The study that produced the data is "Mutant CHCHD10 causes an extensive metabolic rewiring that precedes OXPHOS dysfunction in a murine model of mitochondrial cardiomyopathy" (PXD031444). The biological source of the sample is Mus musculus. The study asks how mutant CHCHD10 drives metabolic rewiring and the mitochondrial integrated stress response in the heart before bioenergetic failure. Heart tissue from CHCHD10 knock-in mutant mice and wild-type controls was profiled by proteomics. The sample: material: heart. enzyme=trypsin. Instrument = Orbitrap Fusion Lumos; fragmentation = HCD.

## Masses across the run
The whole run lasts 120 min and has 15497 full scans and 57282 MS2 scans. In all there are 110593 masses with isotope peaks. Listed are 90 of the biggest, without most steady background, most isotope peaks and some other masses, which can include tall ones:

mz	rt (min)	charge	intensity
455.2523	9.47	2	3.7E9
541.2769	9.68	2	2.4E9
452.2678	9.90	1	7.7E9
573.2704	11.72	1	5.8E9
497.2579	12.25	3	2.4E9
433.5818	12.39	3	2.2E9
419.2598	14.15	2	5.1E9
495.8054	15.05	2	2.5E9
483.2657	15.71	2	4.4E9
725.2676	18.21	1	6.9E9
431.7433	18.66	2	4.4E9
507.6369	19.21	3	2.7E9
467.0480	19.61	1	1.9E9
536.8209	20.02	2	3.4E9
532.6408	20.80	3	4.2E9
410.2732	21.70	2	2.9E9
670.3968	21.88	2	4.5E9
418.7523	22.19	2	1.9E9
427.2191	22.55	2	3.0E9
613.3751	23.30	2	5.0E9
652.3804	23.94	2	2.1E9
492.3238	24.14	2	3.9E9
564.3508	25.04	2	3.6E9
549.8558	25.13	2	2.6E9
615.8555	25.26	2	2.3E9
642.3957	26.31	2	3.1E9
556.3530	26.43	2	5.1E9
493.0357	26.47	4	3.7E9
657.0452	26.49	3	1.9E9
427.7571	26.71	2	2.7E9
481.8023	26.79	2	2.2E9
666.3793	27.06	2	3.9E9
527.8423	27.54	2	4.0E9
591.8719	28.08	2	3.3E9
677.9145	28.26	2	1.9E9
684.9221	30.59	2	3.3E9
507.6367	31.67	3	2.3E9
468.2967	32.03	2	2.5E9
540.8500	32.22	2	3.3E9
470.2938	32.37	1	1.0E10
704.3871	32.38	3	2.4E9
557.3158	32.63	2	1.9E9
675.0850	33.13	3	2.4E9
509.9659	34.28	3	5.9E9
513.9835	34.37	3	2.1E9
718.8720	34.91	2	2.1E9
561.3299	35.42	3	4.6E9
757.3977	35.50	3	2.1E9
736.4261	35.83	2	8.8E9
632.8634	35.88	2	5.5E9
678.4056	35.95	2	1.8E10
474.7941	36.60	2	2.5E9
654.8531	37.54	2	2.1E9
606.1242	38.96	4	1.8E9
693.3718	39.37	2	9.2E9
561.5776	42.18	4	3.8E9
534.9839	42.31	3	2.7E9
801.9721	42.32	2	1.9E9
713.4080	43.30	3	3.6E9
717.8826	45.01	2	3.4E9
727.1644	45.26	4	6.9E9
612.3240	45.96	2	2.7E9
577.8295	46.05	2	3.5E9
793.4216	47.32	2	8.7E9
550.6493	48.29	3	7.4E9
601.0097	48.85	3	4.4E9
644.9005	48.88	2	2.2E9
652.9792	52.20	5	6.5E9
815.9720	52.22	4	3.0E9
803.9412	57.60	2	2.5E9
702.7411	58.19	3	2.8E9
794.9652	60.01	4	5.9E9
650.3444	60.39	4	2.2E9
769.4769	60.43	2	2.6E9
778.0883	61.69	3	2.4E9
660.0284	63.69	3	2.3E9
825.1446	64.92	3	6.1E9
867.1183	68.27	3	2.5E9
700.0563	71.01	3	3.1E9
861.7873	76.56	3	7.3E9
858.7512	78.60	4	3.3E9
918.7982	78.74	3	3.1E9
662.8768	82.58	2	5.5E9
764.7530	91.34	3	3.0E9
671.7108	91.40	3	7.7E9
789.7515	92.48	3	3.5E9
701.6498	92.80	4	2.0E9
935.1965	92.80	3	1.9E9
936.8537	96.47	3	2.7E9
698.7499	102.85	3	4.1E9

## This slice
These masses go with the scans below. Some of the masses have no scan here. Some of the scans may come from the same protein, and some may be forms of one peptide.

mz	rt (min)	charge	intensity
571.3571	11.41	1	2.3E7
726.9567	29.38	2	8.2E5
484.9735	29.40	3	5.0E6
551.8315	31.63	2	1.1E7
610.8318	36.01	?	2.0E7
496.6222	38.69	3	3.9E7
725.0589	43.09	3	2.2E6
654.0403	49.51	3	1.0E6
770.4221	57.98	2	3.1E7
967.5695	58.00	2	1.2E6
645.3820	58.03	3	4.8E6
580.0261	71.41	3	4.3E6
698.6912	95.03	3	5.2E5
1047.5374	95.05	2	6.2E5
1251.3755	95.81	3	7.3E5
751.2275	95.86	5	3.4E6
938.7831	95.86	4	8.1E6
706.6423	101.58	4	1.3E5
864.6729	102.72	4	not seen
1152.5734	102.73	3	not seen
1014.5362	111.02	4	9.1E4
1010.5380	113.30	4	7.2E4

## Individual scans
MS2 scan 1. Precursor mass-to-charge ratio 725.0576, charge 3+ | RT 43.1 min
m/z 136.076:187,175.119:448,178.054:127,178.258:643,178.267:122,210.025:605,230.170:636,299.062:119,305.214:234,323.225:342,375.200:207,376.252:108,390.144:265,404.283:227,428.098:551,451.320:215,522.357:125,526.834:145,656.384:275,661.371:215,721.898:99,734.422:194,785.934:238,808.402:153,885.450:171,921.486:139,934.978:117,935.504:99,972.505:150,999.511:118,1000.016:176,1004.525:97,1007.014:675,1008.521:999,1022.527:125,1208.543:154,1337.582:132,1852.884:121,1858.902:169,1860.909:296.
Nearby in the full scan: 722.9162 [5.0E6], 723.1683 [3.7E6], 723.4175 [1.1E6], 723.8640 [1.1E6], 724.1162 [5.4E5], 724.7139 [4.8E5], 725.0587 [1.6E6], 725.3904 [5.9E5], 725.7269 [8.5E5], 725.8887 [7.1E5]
Hits:
1) (+304.21)-VK(+304.21)ESMQMQVEAER, probability 99%
From: Stomatin-like protein 2, mitochondrial (Stoml2, Q99JB2)
Fragment assignments:
y1: 175.119
cleaved tag: 305.214
y3: 375.200
b1: 404.283
b4++: 526.834
b6++: 656.384
b7++: 721.898
b8++: 785.934
y12++: 885.450
b11++: 935.504
y10: 1208.543
y11: 1337.582

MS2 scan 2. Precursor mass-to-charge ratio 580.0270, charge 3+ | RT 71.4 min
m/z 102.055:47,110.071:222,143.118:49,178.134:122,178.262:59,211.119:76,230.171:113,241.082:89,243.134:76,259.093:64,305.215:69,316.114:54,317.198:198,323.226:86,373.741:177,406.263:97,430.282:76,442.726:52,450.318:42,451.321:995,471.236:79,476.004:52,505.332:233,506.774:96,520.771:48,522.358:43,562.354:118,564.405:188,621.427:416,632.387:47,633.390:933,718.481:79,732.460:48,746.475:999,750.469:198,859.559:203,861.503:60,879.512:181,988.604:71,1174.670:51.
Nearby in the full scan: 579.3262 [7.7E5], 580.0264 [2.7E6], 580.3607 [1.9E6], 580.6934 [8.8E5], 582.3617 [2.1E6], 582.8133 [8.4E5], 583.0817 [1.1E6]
Hits:
1) (+304.21)-TVQLIEEGIK(+304.21), probability 99%
From: Beta-mannosidase (Manba, Q8K2I4)
Fragment assignments:
Imm-E: 102.055
EE-H2O internal: 241.082
IE internal: 243.134
EE internal: 259.093
cleaved tag: 305.215
EEG internal: 316.114
b1: 406.263
y1: 451.321
b2: 505.332
y2: 564.405
y3: 621.427
b3: 633.390
a4: 718.481
y4-H2O: 732.460
b4: 746.475
y4: 750.469
b5: 859.559
y5-H2O: 861.503
y5: 879.512
b6: 988.604
b8: 1174.670

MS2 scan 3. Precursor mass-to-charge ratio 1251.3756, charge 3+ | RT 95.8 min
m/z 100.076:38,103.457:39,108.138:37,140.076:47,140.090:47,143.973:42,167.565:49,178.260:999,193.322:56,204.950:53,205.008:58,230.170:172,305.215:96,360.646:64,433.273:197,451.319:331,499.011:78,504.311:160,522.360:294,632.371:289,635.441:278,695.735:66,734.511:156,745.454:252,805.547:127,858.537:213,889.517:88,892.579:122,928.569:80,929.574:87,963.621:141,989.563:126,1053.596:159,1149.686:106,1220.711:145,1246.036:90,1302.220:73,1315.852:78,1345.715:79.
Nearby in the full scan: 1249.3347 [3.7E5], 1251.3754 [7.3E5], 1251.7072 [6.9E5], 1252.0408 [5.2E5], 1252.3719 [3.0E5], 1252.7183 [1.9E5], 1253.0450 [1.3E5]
Hits:
1) (+304.21)-QAQILASEAEK(+304.21)AEQINQAAGEASAVLAK(+304.21), probability 99%
From: Stomatin-like protein 2, mitochondrial (Stoml2, Q99JB2)
Fragment assignments:
cleaved tag: 305.215
b1: 433.273
y1: 451.319
b2: 504.311
y2: 522.360
b3: 632.371
y3: 635.441
y4: 734.511
b4: 745.454
y5: 805.547
b5: 858.537
b11++: 889.517
y6: 892.579
b6: 929.574
y7: 963.621
b13++: 989.563
b14++: 1053.596
y9: 1149.686
y10: 1220.711
b19++: 1302.220
b10: 1345.715

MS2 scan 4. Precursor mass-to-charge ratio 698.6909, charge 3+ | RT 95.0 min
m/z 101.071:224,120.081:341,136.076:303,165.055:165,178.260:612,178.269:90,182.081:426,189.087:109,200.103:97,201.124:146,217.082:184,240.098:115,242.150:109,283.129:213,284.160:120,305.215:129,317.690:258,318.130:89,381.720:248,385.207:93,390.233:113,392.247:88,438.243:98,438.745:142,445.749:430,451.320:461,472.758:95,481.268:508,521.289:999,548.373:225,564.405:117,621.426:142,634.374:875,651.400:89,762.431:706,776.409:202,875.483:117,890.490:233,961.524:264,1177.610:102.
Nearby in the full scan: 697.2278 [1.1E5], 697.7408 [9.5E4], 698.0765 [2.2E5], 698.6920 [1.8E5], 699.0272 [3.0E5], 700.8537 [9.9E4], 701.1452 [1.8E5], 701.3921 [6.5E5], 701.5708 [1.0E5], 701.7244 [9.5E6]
Hits:
1) (+304.21)-SELQQAFSVTSLTDTY, probability 99%
From: Beta-mannosidase (Manba, Q8K2I4)
Fragment assignments:
Imm-Q: 101.071
Imm-F: 120.081
Imm-Y: 136.076
y1: 182.081
TS internal: 189.087
QA internal: 200.103
VT internal: 201.124
TD internal: 217.082
LQ internal: 242.150
y2: 283.129
cleaved tag: 305.215
TDT internal: 318.130
b1: 392.247
b2: 521.289
b3: 634.374
b4: 762.431
b5: 890.490
b6: 961.524
b8-H2O: 1177.610

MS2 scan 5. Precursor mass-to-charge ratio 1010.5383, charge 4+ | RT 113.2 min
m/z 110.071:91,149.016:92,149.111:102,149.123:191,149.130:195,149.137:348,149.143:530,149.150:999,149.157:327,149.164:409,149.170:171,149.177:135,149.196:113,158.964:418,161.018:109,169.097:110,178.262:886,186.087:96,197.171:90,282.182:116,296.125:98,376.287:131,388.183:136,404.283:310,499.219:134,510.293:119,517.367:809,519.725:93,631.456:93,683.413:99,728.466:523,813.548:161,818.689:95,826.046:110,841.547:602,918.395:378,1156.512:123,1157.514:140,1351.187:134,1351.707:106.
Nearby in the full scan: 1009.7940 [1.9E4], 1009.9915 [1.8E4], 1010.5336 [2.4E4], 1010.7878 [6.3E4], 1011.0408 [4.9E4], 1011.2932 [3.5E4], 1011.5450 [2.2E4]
Hits:
1) (+304.21)-VIPNLPSEGQPALVEIHSLETLLQHTPEQEEMR, probability 60%
2) something unlisted, probability 40%
From: Protein transport protein Sec16A (Sec16a, E9QAT4), if the peptide is right
Fragment assignments:
Imm-H: 110.071
PAL internal: 282.182
a1: 376.287
b1: 404.283
PSEGQ internal: 499.219
PALVE internal: 510.293
b2: 517.367
b4: 728.466
a5: 813.548
b5: 841.547
y7: 918.395
y9: 1156.512
y9 13C: 1157.514

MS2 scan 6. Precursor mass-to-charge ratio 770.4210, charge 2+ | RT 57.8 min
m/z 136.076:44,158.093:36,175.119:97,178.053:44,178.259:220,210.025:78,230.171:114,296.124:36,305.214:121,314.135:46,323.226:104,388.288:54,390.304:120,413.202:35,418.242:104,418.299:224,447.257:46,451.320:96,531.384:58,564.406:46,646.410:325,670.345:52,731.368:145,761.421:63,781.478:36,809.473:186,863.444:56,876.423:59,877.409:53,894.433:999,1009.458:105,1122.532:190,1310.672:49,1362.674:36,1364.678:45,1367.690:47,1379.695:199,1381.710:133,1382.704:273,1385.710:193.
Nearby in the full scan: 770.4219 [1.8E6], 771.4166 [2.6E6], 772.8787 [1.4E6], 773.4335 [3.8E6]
Hits:
1) (+304.21)-ILDYPSEVSGR, probability 99%
From: Muscular LMNA-interacting protein (Mlip, Q5FW52)
Fragment assignments:
Imm-Y: 136.076
y1-NH3: 158.093
y1: 175.119
PSE-H2O internal: 296.124
cleaved tag: 305.214
PSE internal: 314.135
a1: 390.304
PSEV internal: 413.202
y4: 418.242
b1: 418.299
b2: 531.384
b3: 646.410
y7: 731.368
precursor-H2O++: 761.421
a4: 781.478
b4: 809.473
y8-H2O: 876.423
y8-NH3: 877.409
y8: 894.433
y9: 1009.458

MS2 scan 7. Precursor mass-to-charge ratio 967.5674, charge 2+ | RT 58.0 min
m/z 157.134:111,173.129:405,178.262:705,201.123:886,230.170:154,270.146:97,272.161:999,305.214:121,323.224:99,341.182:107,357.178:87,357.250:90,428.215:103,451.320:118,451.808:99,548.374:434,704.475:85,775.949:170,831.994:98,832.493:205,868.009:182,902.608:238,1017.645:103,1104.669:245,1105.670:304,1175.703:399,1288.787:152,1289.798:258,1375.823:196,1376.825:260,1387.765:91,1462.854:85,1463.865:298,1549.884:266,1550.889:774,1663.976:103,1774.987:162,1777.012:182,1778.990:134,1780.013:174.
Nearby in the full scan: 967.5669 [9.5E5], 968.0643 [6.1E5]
Hits:
1) SLAISSSLASDVVRPK(+304.21), probability 99%
From: Muscular LMNA-interacting protein (Mlip, Q5FW52)
Fragment assignments:
a2: 173.129
b2: 201.123
b3: 272.161
cleaved tag: 305.214
y1: 451.320
y2: 548.374
y3: 704.475
y13++: 831.994
y5: 902.608
y6: 1017.645
y7: 1104.669
y7 13C: 1105.670
y8: 1175.703
y9: 1288.787
y10: 1375.823
y10 13C: 1376.825
y11: 1462.854
y12: 1549.884

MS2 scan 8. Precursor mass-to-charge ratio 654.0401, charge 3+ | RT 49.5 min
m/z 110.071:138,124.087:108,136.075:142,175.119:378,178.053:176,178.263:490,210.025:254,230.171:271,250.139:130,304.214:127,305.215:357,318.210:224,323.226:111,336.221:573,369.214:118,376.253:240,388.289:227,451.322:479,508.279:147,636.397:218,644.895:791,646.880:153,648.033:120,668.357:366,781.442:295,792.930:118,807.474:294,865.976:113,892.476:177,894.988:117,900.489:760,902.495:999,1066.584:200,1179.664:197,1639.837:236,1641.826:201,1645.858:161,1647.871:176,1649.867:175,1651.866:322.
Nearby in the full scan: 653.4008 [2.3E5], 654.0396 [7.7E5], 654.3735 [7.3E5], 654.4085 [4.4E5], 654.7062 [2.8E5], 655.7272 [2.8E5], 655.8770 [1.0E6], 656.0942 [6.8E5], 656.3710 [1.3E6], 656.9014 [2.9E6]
Hits:
1) (+304.21)-AYEILSNEEK(+304.21)R, probability 99%
From: DnaJ homolog subfamily C member 16 (Dnajc16, Q80TN4)
Fragment assignments:
Imm-Y: 136.075
y1: 175.119
y2++: 304.214
cleaved tag: 305.215
b1: 376.253
y8++: 646.880
precursor-H2O+++: 648.033
b3: 668.357
b4: 781.442
y10++: 792.930
y6: 1066.584
y7: 1179.664

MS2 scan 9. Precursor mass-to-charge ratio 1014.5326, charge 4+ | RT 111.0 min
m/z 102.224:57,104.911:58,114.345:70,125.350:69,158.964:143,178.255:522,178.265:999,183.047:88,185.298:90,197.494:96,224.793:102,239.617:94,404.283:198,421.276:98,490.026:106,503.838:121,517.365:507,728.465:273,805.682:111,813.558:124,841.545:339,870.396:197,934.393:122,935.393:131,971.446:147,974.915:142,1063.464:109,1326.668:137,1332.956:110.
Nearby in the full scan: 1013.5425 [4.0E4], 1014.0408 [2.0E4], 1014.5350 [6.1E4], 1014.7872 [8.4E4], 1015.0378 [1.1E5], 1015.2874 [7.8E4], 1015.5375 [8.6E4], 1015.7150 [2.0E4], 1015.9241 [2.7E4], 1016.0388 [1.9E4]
Hits:
1) (+304.21)-VIPNLPSEGQPALVEIHSLETLLQHTPEQEEM(+15.99)R, probability 60%
2) something unlisted, probability 40%
From: Protein transport protein Sec16A (Sec16a, E9QAT4), if the peptide is right
Fragment assignments:
b1: 404.283
b2: 517.365
b4: 728.465
b5: 841.545
y14-NH3++: 870.396
y7: 934.393
y7 13C: 935.393
y8-CH4SO: 971.446

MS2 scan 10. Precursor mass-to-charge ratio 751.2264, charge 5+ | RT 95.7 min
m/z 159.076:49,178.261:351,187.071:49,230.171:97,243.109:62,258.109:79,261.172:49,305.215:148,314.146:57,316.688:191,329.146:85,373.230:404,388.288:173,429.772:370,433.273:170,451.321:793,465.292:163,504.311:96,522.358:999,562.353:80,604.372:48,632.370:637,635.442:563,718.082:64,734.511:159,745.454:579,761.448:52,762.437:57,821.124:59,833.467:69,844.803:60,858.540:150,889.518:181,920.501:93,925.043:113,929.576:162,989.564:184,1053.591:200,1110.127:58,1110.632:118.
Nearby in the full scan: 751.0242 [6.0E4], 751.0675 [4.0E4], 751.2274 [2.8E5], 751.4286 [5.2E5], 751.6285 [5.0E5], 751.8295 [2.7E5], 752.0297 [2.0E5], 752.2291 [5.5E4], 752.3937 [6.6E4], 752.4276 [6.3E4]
The same neutral mass as scan 3, at another charge and at about the same time. Shared peaks include that scan's b6, b11++, b13++, b14++, y1, y2, y3 and y4.
Hits:
1) (+304.21)-QAQILASEAEK(+304.21)AEQINQAAGEASAVLAK(+304.21), probability 99%
From: Stomatin-like protein 2, mitochondrial (Stoml2, Q99JB2)
Fragment assignments:
AS internal: 159.076
GE internal: 187.071
NQ internal: 243.109
EQ internal: 258.109
cleaved tag: 305.215
NQA internal: 314.146
AEQ internal: 329.146
b1: 433.273
y1: 451.321
b2: 504.311
y2: 522.358
EK(+304.21) internal: 562.353
a3: 604.372
b3: 632.370
y3: 635.442
y4: 734.511
b4: 745.454
K(+304.21)AEQ internal: 761.448
EAEK(+304.21) internal: 762.437
b5: 858.540
b11++: 889.518
b12++: 925.043
b6: 929.576
b13++: 989.564
b14++: 1053.591
b15++: 1110.127
b15++ 13C: 1110.632

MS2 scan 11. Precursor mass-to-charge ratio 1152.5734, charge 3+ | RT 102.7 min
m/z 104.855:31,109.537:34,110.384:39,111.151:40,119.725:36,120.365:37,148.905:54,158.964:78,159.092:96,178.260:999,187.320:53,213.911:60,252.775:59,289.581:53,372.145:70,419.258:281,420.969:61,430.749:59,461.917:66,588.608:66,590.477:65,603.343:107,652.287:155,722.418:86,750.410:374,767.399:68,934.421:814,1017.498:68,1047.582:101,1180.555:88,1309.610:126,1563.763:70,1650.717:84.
Hits:
1) (+304.21)-NPSFPTVGAGSEDWVNAIEFVPGQPYC(+57.02)GR, probability 90%
From: E3 ubiquitin-protein ligase makorin-1 (Mkrn1, Q9QXP6)
Fragment assignments:
Imm-W: 159.092
b1: 419.258
b3: 603.343
y5: 652.287
a4: 722.418
b4: 750.410
y8: 934.421
b7: 1047.582
y10: 1180.555
y11: 1309.610
b13: 1563.763

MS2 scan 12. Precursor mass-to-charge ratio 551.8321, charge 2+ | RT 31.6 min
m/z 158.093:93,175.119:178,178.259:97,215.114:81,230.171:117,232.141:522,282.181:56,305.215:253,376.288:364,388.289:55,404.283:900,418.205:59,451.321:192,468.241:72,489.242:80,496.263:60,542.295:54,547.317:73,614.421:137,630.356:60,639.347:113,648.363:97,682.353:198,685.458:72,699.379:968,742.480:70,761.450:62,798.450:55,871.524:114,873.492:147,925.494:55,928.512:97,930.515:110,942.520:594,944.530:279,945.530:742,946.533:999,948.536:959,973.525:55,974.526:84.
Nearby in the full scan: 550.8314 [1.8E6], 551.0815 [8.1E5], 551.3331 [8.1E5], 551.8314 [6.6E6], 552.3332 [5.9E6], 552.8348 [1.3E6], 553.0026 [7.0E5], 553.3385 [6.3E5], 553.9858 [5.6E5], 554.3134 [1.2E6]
Hits:
1) (+304.21)-VPLAGEGR, probability 99%
From: Large ribosomal subunit protein bL9m (Mrpl9, Q99N94)
Fragment assignments:
y1-NH3: 158.093
y1: 175.119
y2-NH3: 215.114
y2: 232.141
PLA internal: 282.181
cleaved tag: 305.215
a1: 376.288
b1: 404.283
y4: 418.205
y5: 489.242
b3: 614.421
y7-NH3: 682.353
b4: 685.458
y7: 699.379
b5: 742.480
b6: 871.524

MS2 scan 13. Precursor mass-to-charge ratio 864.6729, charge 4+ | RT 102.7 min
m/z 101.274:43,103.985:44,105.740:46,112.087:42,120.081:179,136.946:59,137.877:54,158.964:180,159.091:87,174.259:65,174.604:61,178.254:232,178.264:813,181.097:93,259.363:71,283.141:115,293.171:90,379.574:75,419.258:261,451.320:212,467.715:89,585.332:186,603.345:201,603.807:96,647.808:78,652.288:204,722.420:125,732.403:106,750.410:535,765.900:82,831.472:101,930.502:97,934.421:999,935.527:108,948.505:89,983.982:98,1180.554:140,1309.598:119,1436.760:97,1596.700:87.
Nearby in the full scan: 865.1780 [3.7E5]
The same neutral mass as scan 11, at another charge and at about the same time. The peaks in common include scan 11's b1, b3, b4, y5, y8, y10 and y11.
Hits:
1) (+304.21)-NPSFPTVGAGSEDWVNAIEFVPGQPYC(+57.02)GR, probability 90%
From: E3 ubiquitin-protein ligase makorin-1 (Mkrn1, Q9QXP6)
Fragment assignments:
Imm-R-NH3: 112.087
Imm-F: 120.081
Imm-W: 159.091
PGQ internal: 283.141
b1: 419.258
y8++: 467.715
b3-H2O: 585.332
b3: 603.345
y5: 652.288
a4: 722.420
b4-H2O: 732.403
b4: 750.410
b6-H2O: 930.502
y8: 934.421
b6: 948.505
y10: 1180.554
y11: 1309.598

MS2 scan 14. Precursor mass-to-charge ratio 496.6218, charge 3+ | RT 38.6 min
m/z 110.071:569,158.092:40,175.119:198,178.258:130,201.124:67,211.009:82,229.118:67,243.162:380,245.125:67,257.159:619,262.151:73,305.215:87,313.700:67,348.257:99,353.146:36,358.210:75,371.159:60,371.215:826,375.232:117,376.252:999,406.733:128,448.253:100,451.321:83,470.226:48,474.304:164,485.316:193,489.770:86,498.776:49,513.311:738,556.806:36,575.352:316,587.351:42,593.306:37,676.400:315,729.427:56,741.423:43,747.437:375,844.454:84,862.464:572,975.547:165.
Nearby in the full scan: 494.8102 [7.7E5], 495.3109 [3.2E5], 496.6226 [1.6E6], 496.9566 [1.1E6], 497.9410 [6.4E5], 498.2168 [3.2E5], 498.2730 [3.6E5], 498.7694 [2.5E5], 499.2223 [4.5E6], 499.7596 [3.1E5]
Hits: unidentified

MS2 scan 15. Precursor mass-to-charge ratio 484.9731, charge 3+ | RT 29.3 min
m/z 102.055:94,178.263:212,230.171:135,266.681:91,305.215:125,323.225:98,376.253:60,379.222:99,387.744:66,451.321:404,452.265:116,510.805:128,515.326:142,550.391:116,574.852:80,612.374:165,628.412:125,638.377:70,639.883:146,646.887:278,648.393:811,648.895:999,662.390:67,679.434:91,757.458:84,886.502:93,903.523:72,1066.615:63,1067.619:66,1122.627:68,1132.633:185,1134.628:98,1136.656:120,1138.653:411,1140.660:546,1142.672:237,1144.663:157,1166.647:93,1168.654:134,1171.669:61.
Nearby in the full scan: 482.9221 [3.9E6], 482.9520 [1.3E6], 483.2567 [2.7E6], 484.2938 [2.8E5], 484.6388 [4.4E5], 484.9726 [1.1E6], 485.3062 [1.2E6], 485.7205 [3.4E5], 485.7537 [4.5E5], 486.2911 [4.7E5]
Hits:
1) (+304.21)-ARLEEVK(+304.21), probability 99%
From: a variant or close relative of Dystonin (Dst, Q91ZU6)
Fragment assignments:
Imm-E: 102.055
b2++: 266.681
cleaved tag: 305.215
b3++: 323.225
b1: 376.253
b4++: 387.744
y1: 451.321
b5++: 452.265
b2-NH3: 515.326
y2: 550.391
b3-NH3: 628.412
y3: 679.434
b4-NH3: 757.458
b5-NH3: 886.502
b5: 903.523

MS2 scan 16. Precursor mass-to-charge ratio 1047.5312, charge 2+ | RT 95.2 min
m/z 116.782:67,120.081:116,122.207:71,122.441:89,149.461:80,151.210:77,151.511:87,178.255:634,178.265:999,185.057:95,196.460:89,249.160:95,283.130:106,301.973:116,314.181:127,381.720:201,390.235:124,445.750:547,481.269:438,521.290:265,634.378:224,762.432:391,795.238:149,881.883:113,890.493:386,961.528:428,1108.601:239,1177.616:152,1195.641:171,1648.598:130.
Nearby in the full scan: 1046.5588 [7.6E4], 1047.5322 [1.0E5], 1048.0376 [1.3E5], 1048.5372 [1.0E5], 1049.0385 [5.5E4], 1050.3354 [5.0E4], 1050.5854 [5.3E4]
The same neutral mass as scan 4, in a different charge state and at about the same time. Recurring here: scan 4's b2, b3, b4, b5, b6 and y2.
Hits:
1) (+304.21)-SELQQAFSVTSLTDTY, probability 99%
From: Beta-mannosidase (Manba, Q8K2I4)
Fragment assignments:
Imm-F: 120.081
y2: 283.130
b2: 521.290
b3: 634.378
b4: 762.432
b5: 890.493
b6: 961.528
b7: 1108.601
b8-H2O: 1177.616
b8: 1195.641

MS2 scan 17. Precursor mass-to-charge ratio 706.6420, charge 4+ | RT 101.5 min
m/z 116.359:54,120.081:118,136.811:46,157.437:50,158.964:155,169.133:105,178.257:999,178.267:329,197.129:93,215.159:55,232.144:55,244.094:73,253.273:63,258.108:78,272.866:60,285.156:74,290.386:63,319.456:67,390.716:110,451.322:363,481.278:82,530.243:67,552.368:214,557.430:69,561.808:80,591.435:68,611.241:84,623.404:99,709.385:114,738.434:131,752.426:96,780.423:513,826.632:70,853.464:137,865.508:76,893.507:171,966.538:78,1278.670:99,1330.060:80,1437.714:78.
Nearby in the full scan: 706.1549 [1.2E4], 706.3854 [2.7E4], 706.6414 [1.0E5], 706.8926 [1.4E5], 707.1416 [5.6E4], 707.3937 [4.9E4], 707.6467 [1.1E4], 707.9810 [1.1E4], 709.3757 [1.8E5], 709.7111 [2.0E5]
Hits: no confident match

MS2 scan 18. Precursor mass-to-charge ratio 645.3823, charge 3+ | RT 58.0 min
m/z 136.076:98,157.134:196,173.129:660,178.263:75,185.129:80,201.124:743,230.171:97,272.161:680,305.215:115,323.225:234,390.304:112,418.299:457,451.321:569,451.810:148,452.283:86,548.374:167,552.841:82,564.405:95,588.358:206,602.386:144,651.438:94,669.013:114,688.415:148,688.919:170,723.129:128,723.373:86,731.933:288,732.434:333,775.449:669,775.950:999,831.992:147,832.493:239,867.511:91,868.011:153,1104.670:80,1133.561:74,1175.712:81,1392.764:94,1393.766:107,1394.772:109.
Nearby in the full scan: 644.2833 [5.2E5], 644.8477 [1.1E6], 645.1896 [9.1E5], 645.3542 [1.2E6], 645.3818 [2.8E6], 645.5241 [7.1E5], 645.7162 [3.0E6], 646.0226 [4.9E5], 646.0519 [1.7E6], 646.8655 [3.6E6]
The same neutral mass as scan 7, at another charge and at about the same time. Recurring here: that scan's b2, b3, y1, y2, y7, y8 and y13++.
Hits:
1) SLAISSSLASDVVRPK(+304.21), probability 99%
From: Muscular LMNA-interacting protein (Mlip, Q5FW52)
Fragment assignments:
LA-CO internal: 157.134
a2: 173.129
LA internal: 185.129
b2: 201.124
b3: 272.161
cleaved tag: 305.215
y1: 451.321
y5++: 451.810
y2: 548.374
y7++: 552.841
y8++: 588.358
y10++: 688.415
y10++ 13C: 688.919
y11++: 731.933
y11++ 13C: 732.434
y12++: 775.449
y12++ 13C: 775.950
y13++: 831.992
y13++ 13C: 832.493
y14++: 867.511
y14++ 13C: 868.011
y7: 1104.670
y8: 1175.712

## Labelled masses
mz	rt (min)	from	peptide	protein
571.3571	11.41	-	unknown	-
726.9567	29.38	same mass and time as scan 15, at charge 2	(+304.21)-ARLEEVK(+304.21)	a variant or close relative of Dst
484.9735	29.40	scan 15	(+304.21)-ARLEEVK(+304.21)	a variant or close relative of Dst
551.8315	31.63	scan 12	(+304.21)-VPLAGEGR	Mrpl9
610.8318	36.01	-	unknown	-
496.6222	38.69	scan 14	unknown	-
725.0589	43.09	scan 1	(+304.21)-VK(+304.21)ESMQMQVEAER	Stoml2
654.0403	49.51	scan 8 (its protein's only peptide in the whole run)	(+304.21)-AYEILSNEEK(+304.21)R	Dnajc16 (rests on one peptide)
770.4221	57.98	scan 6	(+304.21)-ILDYPSEVSGR	Mlip
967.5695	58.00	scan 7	SLAISSSLASDVVRPK(+304.21)	Mlip
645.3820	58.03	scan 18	SLAISSSLASDVVRPK(+304.21)	Mlip
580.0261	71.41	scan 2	(+304.21)-TVQLIEEGIK(+304.21)	Manba
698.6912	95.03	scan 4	(+304.21)-SELQQAFSVTSLTDTY	Manba
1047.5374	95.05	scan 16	(+304.21)-SELQQAFSVTSLTDTY	Manba
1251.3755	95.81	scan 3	(+304.21)-QAQILASEAEK(+304.21)AEQINQAAGEASAVLAK(+304.21)	Stoml2
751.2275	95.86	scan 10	(+304.21)-QAQILASEAEK(+304.21)AEQINQAAGEASAVLAK(+304.21)	Stoml2
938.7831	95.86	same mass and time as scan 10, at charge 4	(+304.21)-QAQILASEAEK(+304.21)AEQINQAAGEASAVLAK(+304.21)	Stoml2
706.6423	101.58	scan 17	unknown	-
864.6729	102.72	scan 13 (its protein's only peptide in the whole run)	(+304.21)-NPSFPTVGAGSEDWVNAIEFVPGQPYC(+57.02)GR	Mkrn1 (rests on one peptide)
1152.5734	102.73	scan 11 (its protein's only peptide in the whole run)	(+304.21)-NPSFPTVGAGSEDWVNAIEFVPGQPYC(+57.02)GR	Mkrn1 (rests on one peptide)
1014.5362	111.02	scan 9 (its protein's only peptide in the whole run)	(+304.21)-VIPNLPSEGQPALVEIHSLETLLQHTPEQEEM(+15.99)R (uncertain)	Sec16a, if the peptide is right (rests on one peptide)
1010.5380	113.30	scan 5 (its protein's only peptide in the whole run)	(+304.21)-VIPNLPSEGQPALVEIHSLETLLQHTPEQEEMR (uncertain)	Sec16a, if the peptide is right (rests on one peptide)

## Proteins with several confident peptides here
- Scans 1, 3 and 10: 2 peptides of Stomatin-like protein 2, mitochondrial (Stoml2, Q99JB2). These scans cover residues 186-198 and 223-250 of its 353 residues.
- Scans 2, 4 and 16: 2 peptides of Beta-mannosidase (Manba, Q8K2I4). These scans cover residues 325-334 and 864-879 of its 879 residues.
- Scans 6, 7 and 18: 2 peptides of Muscular LMNA-interacting protein (Mlip, Q5FW52). These scans cover residues 88-98 and 157-172 of its 967 residues.